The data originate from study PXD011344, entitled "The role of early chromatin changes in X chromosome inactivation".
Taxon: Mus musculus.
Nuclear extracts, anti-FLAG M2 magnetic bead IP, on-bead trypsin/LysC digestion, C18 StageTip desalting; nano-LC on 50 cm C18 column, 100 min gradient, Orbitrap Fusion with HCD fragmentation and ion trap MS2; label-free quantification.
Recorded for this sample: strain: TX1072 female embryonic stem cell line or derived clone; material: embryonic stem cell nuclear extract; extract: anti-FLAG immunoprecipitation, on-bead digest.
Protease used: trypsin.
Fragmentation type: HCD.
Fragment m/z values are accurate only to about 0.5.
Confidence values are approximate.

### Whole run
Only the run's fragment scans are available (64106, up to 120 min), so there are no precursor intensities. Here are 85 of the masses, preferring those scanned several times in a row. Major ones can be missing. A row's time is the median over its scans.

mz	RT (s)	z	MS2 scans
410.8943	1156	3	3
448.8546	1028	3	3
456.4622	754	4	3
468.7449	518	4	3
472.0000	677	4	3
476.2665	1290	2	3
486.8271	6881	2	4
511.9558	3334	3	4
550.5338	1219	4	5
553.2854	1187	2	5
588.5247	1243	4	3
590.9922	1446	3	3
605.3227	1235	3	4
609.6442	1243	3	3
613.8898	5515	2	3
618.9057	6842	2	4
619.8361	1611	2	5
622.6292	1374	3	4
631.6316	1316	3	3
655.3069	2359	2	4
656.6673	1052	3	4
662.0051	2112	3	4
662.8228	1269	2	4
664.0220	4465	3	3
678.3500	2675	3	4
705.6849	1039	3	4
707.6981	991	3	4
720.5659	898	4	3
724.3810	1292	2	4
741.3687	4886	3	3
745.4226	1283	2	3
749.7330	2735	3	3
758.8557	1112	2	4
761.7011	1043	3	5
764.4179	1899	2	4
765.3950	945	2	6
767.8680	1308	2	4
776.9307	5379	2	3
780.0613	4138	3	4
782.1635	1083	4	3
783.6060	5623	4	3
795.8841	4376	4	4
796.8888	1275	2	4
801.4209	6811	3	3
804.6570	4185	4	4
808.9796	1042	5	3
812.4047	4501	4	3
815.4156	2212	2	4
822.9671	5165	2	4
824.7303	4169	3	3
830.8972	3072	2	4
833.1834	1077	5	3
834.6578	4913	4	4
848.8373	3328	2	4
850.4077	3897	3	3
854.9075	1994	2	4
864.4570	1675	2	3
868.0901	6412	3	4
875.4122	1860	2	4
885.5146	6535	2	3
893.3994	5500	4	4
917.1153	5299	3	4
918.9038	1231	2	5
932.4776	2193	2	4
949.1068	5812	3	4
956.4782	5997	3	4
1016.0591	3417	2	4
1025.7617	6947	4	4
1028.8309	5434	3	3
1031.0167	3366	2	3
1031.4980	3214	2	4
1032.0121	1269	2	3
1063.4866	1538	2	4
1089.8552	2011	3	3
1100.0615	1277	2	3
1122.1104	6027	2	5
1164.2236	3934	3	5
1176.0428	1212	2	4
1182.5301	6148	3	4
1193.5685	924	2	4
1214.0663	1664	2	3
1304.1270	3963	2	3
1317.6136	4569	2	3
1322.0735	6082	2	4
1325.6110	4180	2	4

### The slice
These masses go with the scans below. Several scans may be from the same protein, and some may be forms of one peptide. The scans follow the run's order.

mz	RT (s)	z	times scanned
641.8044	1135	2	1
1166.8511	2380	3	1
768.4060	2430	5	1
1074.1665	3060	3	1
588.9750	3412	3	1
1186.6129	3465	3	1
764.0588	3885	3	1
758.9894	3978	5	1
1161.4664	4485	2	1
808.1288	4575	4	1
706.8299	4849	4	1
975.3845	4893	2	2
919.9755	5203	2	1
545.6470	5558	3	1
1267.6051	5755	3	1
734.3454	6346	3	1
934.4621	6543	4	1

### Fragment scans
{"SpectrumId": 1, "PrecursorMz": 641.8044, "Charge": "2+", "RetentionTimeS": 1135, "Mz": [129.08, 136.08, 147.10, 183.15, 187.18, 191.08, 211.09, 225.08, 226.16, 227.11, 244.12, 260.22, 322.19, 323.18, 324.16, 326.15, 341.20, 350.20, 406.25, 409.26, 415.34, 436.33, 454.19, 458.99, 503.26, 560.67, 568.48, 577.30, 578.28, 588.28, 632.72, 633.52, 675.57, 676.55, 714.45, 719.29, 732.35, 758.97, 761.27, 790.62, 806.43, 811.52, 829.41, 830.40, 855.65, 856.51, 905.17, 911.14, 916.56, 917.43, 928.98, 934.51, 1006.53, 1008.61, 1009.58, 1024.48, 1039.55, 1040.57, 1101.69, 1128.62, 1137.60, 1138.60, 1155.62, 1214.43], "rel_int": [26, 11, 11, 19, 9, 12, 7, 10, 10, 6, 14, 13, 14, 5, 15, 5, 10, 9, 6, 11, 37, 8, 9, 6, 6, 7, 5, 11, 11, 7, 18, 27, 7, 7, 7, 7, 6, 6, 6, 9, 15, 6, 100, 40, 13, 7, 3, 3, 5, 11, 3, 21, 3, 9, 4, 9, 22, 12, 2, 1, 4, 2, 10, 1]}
Assignments: 829.41 y8+, 830.40 y8+ 13C, 415.34 y8++, 1039.55 y10+, 632.72 precursor-H2O++, 324.16 b3-NH3+, 244.12 b2+, 1040.57 y10+ 13C, 341.20 b3+, 454.19 b4+, 436.33 b4-H2O+, 714.45 y7-H2O+, 588.28 y5+, 406.25 y8-H2O++, 811.52 y8-H2O+, 732.35 y7+, 1137.60 y11-NH3+, 1138.60 y11-NH3+ 13C
Putative peptide: QDPIPGSPDNSR
Confidence: 99%

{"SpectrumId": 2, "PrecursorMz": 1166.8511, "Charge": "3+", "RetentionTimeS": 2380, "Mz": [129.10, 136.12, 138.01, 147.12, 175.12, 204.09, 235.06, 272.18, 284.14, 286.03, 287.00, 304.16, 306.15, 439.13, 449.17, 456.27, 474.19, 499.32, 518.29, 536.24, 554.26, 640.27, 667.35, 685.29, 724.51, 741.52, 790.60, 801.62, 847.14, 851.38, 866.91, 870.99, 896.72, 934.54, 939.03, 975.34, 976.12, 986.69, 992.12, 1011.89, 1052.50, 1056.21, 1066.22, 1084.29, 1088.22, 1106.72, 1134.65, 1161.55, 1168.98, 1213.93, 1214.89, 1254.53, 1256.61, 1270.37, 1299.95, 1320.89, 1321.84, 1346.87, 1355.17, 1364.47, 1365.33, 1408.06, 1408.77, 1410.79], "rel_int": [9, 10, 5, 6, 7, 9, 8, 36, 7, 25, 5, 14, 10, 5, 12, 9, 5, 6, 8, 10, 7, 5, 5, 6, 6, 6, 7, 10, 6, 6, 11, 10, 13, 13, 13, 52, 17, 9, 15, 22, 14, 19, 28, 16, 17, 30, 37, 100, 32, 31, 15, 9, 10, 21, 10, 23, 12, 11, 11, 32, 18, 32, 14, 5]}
Assignments: 1408.06 y24++, 1364.47 y23++, 1213.93 y20++, 1106.72 y18++, 286.03 b3-H2O+, 1320.89 y22++, 1270.37 y21++, 1056.21 y17++, 992.12 y16++, 304.16 b3+, 934.54 y15++, 939.03 y24+++, 449.17 b4-H2O+, 1346.87 b23-H2O++, 136.12 imm Y, 536.24 b5-H2O+, 129.10 y1-H2O+, 456.27 y4+, 175.12 a2+, 554.26 b5+, 284.14 y2+, 847.14 y21+++, 147.12 y1+, 685.29 b6+, 667.35 b6-H2O+
Putative peptide: DSTYSMSSTLTLTKDEYERHNSYTCEATHK
Confidence: 99%

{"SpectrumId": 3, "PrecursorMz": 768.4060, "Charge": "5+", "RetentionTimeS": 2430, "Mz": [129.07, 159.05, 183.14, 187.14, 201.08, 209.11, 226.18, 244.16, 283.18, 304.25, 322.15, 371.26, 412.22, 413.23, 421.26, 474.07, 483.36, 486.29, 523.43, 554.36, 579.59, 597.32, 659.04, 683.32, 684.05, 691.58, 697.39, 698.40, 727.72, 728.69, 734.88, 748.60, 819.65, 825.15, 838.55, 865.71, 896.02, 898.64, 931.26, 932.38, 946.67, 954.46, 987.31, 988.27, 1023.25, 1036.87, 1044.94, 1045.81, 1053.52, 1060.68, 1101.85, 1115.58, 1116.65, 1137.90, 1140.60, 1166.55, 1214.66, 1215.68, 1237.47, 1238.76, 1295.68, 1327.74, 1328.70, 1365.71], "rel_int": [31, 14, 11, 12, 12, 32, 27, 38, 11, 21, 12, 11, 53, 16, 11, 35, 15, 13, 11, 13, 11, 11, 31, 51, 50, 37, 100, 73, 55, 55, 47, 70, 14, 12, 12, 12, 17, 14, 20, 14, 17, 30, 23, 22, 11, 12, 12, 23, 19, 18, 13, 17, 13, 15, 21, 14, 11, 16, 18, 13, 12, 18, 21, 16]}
Assignments: 697.39 b20+++, 698.40 y8+, 412.22 y4+, 683.32 y15++, 734.88 b21+++, 244.16 y2+, 474.07 b9++, 129.07 a1+ or y1-H2O+, 659.04 b19+++, 954.46 y11+, 226.18 y2-H2O+, 1140.60 y13+, 931.26 b18++, 1237.47 b24++, 946.67 b9+, 1365.71 y15+, 413.23 y4+ 13C, 483.36 y5+, 1101.85 b21++, 554.36 y6+, 825.15 b24+++, 1044.94 b20++, 865.71 b17++, 283.18 a3+
Putative peptide: RGPVVVKPIPIKGDGSEMNNLAAEPQGEGQAGSAAPAPK
Confidence: 90%

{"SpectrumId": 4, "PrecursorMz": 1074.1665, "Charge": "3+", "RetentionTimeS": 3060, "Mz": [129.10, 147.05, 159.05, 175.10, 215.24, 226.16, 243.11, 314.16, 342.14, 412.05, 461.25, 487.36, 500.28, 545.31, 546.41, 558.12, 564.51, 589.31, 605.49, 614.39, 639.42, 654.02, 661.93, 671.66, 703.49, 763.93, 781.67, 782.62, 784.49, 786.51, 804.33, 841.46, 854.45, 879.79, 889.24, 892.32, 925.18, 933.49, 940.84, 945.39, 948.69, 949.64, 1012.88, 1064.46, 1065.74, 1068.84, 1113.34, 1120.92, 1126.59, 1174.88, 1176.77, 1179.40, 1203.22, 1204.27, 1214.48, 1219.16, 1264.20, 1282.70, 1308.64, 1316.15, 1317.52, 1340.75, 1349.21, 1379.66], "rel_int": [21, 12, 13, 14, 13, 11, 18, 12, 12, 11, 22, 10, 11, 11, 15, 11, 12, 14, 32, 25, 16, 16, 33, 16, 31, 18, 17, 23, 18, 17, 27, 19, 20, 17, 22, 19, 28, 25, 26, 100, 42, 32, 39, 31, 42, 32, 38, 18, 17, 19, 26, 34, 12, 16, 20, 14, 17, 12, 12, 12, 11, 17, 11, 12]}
Assignments: 1179.40 y10+, 1064.46 y9+, 703.49 y6+, 804.33 y7+, 940.84 y16++, 933.49 y8+, 614.39 b12++, 461.25 y4+, 129.10 y1-H2O+, 892.32 b17++ or b9-H2O+, 243.11 b2+, 1126.59 b11+, 1340.75 b13+, 639.42 a6+, 589.31 y5+, 215.24 a2+, 1308.64 y11+, 314.16 b3+, 1316.15 b24++, 147.05 y1+
Putative peptide: ELAPQKGSVSETIVIDDEEDMETNQGQEK as its M+1 isotope
Confidence: 99%

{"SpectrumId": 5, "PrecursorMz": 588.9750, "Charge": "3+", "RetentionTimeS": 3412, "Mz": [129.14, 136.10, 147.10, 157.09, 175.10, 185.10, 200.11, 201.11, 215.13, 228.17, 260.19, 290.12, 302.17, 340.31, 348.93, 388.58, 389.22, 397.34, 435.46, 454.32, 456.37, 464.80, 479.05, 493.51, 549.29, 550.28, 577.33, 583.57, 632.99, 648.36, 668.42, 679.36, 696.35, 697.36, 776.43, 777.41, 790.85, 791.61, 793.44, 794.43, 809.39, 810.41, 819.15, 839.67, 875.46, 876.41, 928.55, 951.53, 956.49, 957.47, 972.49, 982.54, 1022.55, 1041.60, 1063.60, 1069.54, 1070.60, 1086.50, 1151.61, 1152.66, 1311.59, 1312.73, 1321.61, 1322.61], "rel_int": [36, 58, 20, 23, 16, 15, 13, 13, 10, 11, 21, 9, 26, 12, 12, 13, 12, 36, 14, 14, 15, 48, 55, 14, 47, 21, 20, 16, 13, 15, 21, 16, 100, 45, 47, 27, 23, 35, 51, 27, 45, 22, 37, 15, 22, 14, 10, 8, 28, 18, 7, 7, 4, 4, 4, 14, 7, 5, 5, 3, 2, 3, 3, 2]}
Assignments: 696.35 y6+, 136.10 imm Y, 479.05 b8++, 793.44 b7+, 549.29 y5+, 809.39 y7+, 697.36 y6+ 13C, 397.34 b7++, 129.14 y1-H2O+, 956.49 b8+, 794.43 b7+ 13C, 790.85 y13++, 157.09 a2+, 810.41 y7+ 13C, 260.19 y2+, 550.28 y5+ 13C, 147.10 y1+, 957.47 b8+ 13C, 679.36 b6+, 185.10 b2+, 839.67 y14++, 454.32 b4+, 1069.54 b9+, 348.93 y6++, 389.22 y3+, 340.31 b6++, 1070.60 b9+ 13C, 972.49 y8+, 1086.50 y9+, 1041.60 a9+, 1311.59 y11+
Putative peptide: SPLRPQNYLFGCELK
Confidence: 99%

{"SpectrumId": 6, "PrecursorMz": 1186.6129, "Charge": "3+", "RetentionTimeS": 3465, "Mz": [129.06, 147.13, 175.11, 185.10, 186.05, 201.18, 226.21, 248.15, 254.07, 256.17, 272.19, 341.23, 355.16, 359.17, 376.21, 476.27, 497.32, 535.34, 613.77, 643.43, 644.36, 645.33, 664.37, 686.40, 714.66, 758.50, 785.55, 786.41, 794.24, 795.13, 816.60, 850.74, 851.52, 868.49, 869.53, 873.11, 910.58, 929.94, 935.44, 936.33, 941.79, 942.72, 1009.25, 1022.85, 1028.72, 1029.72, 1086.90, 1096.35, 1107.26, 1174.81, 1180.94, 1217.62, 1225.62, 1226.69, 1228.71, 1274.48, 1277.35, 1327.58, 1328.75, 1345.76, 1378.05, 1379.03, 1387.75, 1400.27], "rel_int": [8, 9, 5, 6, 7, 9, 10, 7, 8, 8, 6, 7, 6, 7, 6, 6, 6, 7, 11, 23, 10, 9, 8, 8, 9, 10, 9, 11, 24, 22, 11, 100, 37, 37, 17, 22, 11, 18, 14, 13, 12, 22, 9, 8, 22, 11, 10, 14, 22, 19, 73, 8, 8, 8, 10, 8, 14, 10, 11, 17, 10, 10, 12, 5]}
Assignments: 850.74 y16++, 868.49 y8+, 643.43 y6+, 873.11 b18++, 1028.72 y20++, 929.94 b19++, 1345.76 b13+, 869.53 y8+ 13C, 935.44 y18++, 1328.75 b13-NH3+, 644.36 y6+ 13C, 758.50 y14++, 1327.58 y12+ or b13-H2O+, 1378.05 y27++, 201.18 b2+, 785.55 b8-H2O+, 147.13 y1+, 129.06 y1-H2O+, 1274.48 b12+, 686.40 y20+++, 254.07 b3-H2O+, 248.15 y2+, 341.23 b4-H2O+, 272.19 b3+, 376.21 y3+
Putative peptide: LSASSEDISDRLAGVSVGLPSSTTTEQPKPAVQTK as its M+1 isotope
Confidence: 25%
Other possibilities: LSASSEDISDR(+0.98)LAGVSVGLPSSTTTEQPKPAVQTK, probability 5%
Deamidation and a 13C precursor both add about 1 Da.

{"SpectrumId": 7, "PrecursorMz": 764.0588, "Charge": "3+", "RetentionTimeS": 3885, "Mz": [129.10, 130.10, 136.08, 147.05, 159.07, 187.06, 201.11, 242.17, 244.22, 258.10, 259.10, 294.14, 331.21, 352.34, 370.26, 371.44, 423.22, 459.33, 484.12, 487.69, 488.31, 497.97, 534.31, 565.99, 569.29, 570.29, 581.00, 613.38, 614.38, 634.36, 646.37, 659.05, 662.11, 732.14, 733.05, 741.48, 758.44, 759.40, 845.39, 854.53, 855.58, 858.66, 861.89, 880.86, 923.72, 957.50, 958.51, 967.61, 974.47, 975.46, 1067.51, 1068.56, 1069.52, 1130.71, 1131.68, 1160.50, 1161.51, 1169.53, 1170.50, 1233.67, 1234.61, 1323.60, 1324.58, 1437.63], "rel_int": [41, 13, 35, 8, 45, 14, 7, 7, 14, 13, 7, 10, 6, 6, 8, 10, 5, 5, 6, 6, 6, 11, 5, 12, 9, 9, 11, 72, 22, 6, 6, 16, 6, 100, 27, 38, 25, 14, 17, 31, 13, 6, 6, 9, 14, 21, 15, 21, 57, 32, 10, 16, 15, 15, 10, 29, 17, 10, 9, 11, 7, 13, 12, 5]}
Assignments: nothing assigned
Putative peptide: no peptide assigned

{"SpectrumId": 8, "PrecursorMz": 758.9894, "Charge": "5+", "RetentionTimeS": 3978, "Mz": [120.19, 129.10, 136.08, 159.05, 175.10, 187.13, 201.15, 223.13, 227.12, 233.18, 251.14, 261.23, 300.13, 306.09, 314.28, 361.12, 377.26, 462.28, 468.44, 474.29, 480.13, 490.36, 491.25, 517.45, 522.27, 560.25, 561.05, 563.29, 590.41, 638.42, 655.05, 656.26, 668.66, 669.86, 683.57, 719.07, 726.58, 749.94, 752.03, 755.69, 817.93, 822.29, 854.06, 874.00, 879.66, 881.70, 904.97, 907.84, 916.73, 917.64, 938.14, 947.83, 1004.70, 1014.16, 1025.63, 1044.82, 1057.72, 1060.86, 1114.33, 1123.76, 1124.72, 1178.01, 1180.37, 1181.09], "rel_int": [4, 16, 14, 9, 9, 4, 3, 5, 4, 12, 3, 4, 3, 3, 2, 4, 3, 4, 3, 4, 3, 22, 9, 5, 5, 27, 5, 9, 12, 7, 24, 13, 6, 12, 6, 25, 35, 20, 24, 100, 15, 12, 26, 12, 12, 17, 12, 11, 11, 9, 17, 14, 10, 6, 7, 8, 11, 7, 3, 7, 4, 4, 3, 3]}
Assignments: nothing assigned
Putative peptide: no confident match

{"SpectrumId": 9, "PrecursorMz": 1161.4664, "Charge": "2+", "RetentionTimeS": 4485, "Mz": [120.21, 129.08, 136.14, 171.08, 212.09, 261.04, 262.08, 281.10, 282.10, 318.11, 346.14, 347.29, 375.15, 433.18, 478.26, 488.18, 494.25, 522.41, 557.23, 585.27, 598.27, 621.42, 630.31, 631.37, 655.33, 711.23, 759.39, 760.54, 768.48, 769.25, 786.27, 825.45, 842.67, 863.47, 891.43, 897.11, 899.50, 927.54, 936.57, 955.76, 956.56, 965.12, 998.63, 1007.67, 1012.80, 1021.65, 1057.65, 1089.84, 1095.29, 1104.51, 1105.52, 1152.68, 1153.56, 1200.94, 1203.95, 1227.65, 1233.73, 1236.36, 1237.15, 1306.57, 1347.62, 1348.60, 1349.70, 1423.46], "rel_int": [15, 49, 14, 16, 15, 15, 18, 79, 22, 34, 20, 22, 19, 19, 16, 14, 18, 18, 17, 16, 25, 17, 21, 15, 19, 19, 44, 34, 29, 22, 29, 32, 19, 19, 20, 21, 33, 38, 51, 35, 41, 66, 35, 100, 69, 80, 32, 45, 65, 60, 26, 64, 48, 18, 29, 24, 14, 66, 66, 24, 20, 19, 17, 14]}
Assignments: 1021.65 b18++, 281.10 y2+, 965.12 b17++, 1152.68 precursor-H2O++, 1104.51 b9+, 936.57 b16++, 759.39 b6+, 786.27 y7+, 1105.52 b9+ 13C, 598.27 y5+, 1306.57 b11+, 630.31 b5+, 1347.62 y12+, 655.33 y6+, 1348.60 y12+ 13C, 433.18 y4-H2O+, 120.21 imm F
Putative peptide: DEKKEESEESDDDMGFGLFD
Confidence: 99%

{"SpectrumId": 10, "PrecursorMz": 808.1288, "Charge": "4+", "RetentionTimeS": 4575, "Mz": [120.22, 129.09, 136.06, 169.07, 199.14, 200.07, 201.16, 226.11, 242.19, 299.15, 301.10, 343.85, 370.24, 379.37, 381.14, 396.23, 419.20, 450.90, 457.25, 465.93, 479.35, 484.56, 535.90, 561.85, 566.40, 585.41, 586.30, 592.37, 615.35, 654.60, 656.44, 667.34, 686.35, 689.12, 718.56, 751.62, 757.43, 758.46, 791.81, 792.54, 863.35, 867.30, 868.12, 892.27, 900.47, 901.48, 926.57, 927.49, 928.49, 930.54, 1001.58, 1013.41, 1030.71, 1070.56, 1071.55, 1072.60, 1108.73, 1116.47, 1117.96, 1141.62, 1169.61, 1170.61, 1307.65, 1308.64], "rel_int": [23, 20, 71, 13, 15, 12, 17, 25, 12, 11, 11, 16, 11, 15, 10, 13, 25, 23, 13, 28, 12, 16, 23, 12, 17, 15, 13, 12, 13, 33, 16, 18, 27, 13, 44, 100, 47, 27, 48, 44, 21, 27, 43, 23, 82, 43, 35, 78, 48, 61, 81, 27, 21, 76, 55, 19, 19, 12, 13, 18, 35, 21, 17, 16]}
Assignments: 900.47 b8+, 927.49 y9+, 1070.56 b10+, 136.06 imm Y, 1071.55 b10+ 13C, 928.49 y9+ 13C, 757.43 a7+, 868.12 y16++, 901.48 b8+ 13C, 1169.61 b11+, 1013.41 b9+, 419.20 y5+, 120.22 imm F, 450.90 b8++, 535.90 b10++, 1170.61 b11+ 13C, 129.09 y1-H2O+, 1141.62 a11+, 667.34 y7+, 201.16 b2+, 566.40 y6+, 656.44 b6+, 585.41 b5+ or b11++
Putative peptide: ISRVEAEDLGVYYCFQ(+0.98)GSHFPYTFGGGTK
Confidence: 60%
Other possibilities: ISRVEAEDLGVYYCFQGSHFPYTFGGGTK as its M+1 isotope, probability 10%
Deamidation and a 13C precursor both add about 1 Da.

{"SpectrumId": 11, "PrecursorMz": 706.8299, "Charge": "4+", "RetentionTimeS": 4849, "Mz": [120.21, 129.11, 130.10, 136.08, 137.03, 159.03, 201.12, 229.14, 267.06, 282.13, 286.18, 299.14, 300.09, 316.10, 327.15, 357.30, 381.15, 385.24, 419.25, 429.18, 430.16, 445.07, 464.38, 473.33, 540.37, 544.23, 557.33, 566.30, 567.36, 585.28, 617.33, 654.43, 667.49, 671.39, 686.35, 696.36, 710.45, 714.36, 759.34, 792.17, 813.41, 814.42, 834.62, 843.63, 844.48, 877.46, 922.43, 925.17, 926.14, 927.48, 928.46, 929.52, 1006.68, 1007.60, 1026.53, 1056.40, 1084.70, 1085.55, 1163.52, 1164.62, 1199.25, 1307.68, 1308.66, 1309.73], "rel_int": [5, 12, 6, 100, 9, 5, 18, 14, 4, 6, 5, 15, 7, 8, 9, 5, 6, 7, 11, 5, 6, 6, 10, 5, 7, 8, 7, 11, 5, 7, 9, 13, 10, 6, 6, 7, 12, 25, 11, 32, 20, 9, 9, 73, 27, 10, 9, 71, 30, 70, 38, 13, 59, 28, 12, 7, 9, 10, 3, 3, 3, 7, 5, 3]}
Assignments: 136.08 imm Y, 843.63 y16++, 925.17 y17++, 927.48 y9+, 1006.68 y18++, 928.46 y9+ 13C, 792.17 y15++, 714.36 b7+, 813.41 b8+, 201.12 a2+, 229.14 b2+, 654.43 y13++, 1026.53 y10+, 129.11 y1-H2O+, 759.34 b13++, 566.30 y6+, 419.25 y5+, 667.49 y7+, 464.38 y9++, 814.42 b8+ 13C, 1084.70 y20++, 834.62 y16-H2O++, 544.23 b5+, 1307.68 y13+, 696.36 b7-H2O+, 686.35 a7+, 671.39 y18+++, 282.13 b3-H2O+, 567.36 y6+ 13C, 1308.66 y13+ 13C, 429.18 b4+, 120.21 imm F, 1163.52 y11+, 1164.62 y11+ 13C
Putative peptide: VEAEDLGVYYCFQGSHVPYTFGGGTK
Confidence: 99%

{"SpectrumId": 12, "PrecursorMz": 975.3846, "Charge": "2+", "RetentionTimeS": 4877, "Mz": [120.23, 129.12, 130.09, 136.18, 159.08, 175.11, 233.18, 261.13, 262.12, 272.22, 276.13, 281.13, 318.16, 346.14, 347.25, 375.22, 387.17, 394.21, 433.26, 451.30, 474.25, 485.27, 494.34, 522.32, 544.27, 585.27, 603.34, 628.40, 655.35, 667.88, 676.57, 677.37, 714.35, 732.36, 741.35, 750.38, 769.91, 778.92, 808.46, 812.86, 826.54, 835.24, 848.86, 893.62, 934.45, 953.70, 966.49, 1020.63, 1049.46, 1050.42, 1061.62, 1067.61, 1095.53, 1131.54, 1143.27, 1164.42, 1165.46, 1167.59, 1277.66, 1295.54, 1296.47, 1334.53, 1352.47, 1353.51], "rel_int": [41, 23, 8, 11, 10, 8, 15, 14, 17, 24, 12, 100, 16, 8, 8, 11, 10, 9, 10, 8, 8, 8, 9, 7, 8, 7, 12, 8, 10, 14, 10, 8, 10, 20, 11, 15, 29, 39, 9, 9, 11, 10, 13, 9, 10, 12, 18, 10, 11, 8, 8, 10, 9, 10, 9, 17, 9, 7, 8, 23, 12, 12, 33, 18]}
Compared with scan 9, the neutral mass is about 372.16 Da lighter. Recurring here: scan 9's y2+ and y6+. Shifted by that mass, divided by the ion's charge: that scan's b6+ to 387.17 (b3+ here), b9+ to 732.36 (b6+ here), b11+ to 934.45 (b8+ here), b16++ to 750.38 (b13++ here), b17++ to 778.92 (b14++ here).
Assignments: 281.13 y2+, 120.23 imm F, 778.92 b14++, 1352.47 b12+, 1295.54 b11+, 732.36 b6+, 1353.51 b12+ 13C, 966.49 precursor-H2O++, 1164.42 b10+, 750.38 b13++, 603.34 b5+, 1296.47 b11+ 13C, 1334.53 b12-H2O+, 1049.46 b9+, 934.45 b8+, 714.35 b6-H2O+, 655.35 y6+, 387.17 b3+, 433.26 y4-H2O+, 1131.54 y10+, 1165.46 b10+ 13C, 394.21 y3+, 1050.42 b9+ 13C, 451.30 y4+, 1277.66 b11-H2O+, 474.25 b4+, 585.27 b5-H2O+
Putative peptide: KEESEESDDDMGFGLFD
Confidence: 99%

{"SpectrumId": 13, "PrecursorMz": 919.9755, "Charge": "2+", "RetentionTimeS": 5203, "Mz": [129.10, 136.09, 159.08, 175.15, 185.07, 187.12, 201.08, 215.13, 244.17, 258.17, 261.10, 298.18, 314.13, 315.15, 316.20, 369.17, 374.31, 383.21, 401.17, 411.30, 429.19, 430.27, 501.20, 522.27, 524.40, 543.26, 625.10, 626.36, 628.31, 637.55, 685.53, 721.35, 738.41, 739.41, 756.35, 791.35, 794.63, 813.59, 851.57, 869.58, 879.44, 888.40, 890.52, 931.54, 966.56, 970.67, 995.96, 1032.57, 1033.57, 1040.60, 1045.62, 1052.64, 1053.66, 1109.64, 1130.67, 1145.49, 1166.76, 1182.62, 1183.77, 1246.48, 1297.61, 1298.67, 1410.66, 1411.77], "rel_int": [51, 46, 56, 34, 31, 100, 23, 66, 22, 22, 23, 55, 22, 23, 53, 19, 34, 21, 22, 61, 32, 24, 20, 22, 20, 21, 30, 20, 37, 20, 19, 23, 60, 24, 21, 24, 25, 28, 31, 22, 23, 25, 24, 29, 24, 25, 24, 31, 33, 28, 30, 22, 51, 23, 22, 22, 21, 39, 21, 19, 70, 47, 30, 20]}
Assignments: 187.12 a2+, 1297.61 y11+, 215.13 b2+, 411.30 b4-H2O+, 738.41 y6+, 298.18 b3-H2O+, 316.20 b3+, 129.10 y1-H2O+, 1053.66 y9+, 1298.67 y11+ 13C, 136.09 imm Y, 1182.62 y10+, 374.31 y3+, 429.19 b4+, 851.57 y7+, 1410.66 y12+, 966.56 y8+, 739.41 y6+ 13C, 261.10 y2+, 721.35 y6-NH3+, 869.58 y15++, 244.17 y2-NH3+, 1183.77 y10+ 13C, 524.40 b5-H2O+, 1411.77 y12+ 13C
Putative peptide: TITLLDESDISNYLNK
Confidence: 99%

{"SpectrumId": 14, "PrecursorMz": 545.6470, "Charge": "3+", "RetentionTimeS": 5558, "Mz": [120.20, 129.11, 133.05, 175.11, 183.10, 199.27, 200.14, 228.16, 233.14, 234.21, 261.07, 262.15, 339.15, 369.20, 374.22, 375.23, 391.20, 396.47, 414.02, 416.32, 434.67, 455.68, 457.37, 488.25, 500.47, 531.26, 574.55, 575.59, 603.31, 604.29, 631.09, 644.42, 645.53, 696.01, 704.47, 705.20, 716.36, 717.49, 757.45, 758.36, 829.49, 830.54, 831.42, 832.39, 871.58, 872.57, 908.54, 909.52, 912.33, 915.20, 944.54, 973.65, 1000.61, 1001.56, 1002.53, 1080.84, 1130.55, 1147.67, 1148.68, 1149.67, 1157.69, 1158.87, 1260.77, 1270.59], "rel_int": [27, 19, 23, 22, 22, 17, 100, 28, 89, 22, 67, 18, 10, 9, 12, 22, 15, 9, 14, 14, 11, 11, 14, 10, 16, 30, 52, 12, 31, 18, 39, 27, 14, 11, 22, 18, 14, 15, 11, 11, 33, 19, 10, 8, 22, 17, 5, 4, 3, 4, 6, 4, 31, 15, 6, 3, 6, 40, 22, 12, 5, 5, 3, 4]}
Assignments: 200.14 a2+, 574.55 y9++, 1147.67 y9+, 631.09 y10++, 1000.61 y8+, 531.26 y4+, 228.16 b2+, 120.20 imm F, 644.42 y5+, 871.58 y7+, 375.23 b3+, 1148.68 y9+ 13C, 175.11 y1+, 704.47 y11++, 1001.56 y8+ 13C, 416.32 y3+, 645.53 y5+ 13C, 757.45 y6+, 488.25 b4+, 1130.55 y9-NH3+, 973.65 b8-H2O+, 1260.77 y10+
Putative peptide: NLFIFENLIDLKR
Confidence: 99%

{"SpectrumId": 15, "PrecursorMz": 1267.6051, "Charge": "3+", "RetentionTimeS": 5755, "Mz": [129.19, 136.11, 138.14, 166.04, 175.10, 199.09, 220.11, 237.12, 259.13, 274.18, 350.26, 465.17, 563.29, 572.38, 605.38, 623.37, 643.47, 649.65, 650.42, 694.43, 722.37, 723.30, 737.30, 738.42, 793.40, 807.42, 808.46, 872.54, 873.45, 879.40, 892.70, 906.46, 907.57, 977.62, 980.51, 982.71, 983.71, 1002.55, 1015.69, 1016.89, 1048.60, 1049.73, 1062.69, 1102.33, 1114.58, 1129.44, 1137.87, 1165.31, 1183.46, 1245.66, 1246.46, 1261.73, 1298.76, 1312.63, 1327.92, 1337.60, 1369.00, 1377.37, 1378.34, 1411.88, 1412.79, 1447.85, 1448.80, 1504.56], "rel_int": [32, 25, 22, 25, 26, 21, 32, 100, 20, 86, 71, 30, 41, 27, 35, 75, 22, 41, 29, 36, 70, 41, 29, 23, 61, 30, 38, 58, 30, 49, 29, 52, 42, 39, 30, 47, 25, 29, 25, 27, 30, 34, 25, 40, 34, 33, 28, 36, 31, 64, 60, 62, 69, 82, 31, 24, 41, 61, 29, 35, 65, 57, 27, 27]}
Assignments: 237.12 b2+, 274.18 y2+, 623.37 b6+, 350.26 b3+, 722.37 b7+, 793.40 b8+, 1447.85 y25++, 906.46 b9+, 723.30 b7+ 13C, 977.62 b10+, 1411.88 y24++, 465.17 b4+, 1048.60 b11+, 807.42 y6+, 1137.87 b31+++, 1504.56 y26++, 175.10 y1+
Putative peptide: VHLDSAVALAAESPVNMMPWQGDTNNMIDRFDVR as its M+1 isotope
Confidence: 30%
Other possibilities: VHLDSAVALAAESPVNMMPWQGDTN(+0.98)NMIDRFDVR, probability 20%; VHLDSAVALAAESPVNMMPWQGDTNN(+0.98)MIDRFDVR, probability 15%; VHLDSAVALAAESPVNMMPWQ(+0.98)GDTNNMIDRFDVR, probability 10%

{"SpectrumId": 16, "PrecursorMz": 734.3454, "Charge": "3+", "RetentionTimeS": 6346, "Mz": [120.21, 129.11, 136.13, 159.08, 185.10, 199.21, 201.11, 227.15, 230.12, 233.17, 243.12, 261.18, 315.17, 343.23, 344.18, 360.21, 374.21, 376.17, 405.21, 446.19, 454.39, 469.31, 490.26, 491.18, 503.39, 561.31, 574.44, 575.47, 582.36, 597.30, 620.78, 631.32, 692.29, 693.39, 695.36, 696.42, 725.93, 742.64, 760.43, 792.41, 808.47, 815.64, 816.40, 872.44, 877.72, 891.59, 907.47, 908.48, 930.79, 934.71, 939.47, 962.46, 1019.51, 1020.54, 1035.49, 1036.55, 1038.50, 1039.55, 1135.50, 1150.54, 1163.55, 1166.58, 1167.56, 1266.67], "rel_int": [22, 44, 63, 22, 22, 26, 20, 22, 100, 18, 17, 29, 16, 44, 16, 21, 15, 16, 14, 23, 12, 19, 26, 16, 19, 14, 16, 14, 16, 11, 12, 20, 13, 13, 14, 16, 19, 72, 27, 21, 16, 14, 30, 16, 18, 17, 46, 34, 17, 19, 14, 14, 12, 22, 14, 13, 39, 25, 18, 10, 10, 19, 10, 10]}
Assignments: 230.12 b2+, 742.64 y12++, 136.13 imm Y, 907.47 y7+, 343.23 b3+, 129.11 y1-H2O+, 1038.50 y8+, 908.48 y7+ 13C, 261.18 y2+, 760.43 y6+, 490.26 b4+, 1039.55 y8+ 13C, 120.21 imm F, 1020.54 y8-H2O+, 631.32 y5+, 1166.58 y9+, 503.39 y4+, 315.17 a3+, 582.36 b10++, 872.44 b8+, 374.21 y3+, 1035.49 b9+, 454.39 y7++, 1167.56 y9+ 13C, 1163.55 b10+
Putative peptide: DNIFIDPGYQMFEQELNK
Confidence: 99%

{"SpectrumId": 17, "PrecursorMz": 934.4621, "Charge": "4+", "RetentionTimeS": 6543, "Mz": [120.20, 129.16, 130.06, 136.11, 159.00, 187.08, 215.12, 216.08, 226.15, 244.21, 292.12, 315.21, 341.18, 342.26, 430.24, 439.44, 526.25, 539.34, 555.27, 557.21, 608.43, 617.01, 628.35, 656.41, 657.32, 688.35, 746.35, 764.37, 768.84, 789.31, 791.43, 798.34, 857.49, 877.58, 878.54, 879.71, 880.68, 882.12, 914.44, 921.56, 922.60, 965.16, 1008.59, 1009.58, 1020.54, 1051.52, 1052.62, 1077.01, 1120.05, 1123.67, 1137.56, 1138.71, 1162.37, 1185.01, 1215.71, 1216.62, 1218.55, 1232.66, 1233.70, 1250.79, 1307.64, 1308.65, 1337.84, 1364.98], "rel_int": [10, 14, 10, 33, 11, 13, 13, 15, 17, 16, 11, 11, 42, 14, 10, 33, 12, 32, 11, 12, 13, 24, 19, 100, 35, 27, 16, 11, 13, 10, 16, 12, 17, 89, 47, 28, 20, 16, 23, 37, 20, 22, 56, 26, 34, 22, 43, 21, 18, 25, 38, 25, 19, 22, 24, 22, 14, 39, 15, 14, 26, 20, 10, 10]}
Assignments: 656.41 b6+, 877.58 y8+, 1008.59 y9+, 878.54 y8+ 13C, 1052.62 b10+, 341.18 y3+, 1232.66 y11-H2O+, 1137.56 y10+, 921.56 b9+, 657.32 b6+ 13C, 136.11 imm Y, 439.44 y8++, 539.34 y5+, 1307.64 y12+, 1009.58 y9+ 13C, 1138.71 y10+ 13C, 1215.71 b11+, 1216.62 b11+ 13C, 922.60 b9+ 13C, 1308.65 y12+ 13C, 226.15 y2-H2O+, 244.21 y2+, 129.16 y1-H2O+, 1250.79 y11+, 608.43 b11++, 557.21 b5+, 430.24 a4+, 120.20 imm F
Putative peptide: KAEEVVPPAMYQFSQYVCQQTGLEMPQLPTPPK
Confidence: 99%

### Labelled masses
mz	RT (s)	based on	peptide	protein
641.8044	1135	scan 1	QDPIPGSPDNSR	Dlc1
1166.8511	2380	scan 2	DSTYSMSSTLTLTKDEYERHNSYTCEATHK	IgE L chain kappa (A0A0D5ZY64)
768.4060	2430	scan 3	RGPVVVKPIPIKGDGSEMNNLAAEPQGEGQAGSAAPAPK	a variant or close relative of Map3k1
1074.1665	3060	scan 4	ELAPQKGSVSETIVIDDEEDMETNQGQEK as its M+1 isotope	Zmym2
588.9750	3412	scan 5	SPLRPQNYLFGCELK	Npm1
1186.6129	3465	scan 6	LSASSEDISDRLAGVSVGLPSSTTTEQPKPAVQTK as its M+1 isotope (only a guess)	Map3k1, if the peptide is right
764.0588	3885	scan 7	unknown	-
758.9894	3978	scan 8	unknown	-
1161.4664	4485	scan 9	DEKKEESEESDDDMGFGLFD	Rplp2
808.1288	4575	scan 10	ISRVEAEDLGVYYCFQ(+0.98)GSHFPYTFGGGTK (uncertain)	a variant or close relative of IgE L chain kappa (A0A0D5ZY64), if the peptide is right
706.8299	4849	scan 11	VEAEDLGVYYCFQGSHVPYTFGGGTK	a variant or close relative of IgE L chain kappa (A0A0D5ZY64)
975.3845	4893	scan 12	KEESEESDDDMGFGLFD	Rplp2
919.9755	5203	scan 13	TITLLDESDISNYLNK	Prkdc
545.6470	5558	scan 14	NLFIFENLIDLKR	Prkdc
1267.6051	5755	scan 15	VHLDSAVALAAESPVNMMPWQGDTNNMIDRFDVR as its M+1 isotope (only a guess)	Clasrp, if the peptide is right
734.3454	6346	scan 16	DNIFIDPGYQMFEQELNK	Zmym2
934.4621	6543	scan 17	KAEEVVPPAMYQFSQYVCQQTGLEMPQLPTPPK	Micos13

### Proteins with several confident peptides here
- Scans 2 and 11: 2 peptides of IgE L chain kappa (A0A0D5ZY64) or of its close relatives. Scan 10 may belong here too.
- Scans 4 and 16: 2 peptides of Zinc finger MYM-type protein 2 (Zmym2, Q9CU65). These scans cover residues 105-133 and 1159-1176 of its 1376 residues.
- Scans 9 and 12: 2 peptides of Large ribosomal subunit protein P2 (Rplp2, P99027). These scans cover residues 96-115 of its 115 residues.
- Scans 13 and 14: 2 peptides of DNA-dependent protein kinase catalytic subunit (Prkdc, P97313). These scans cover residues 1971-1983 and 3303-3318 of its 4128 residues.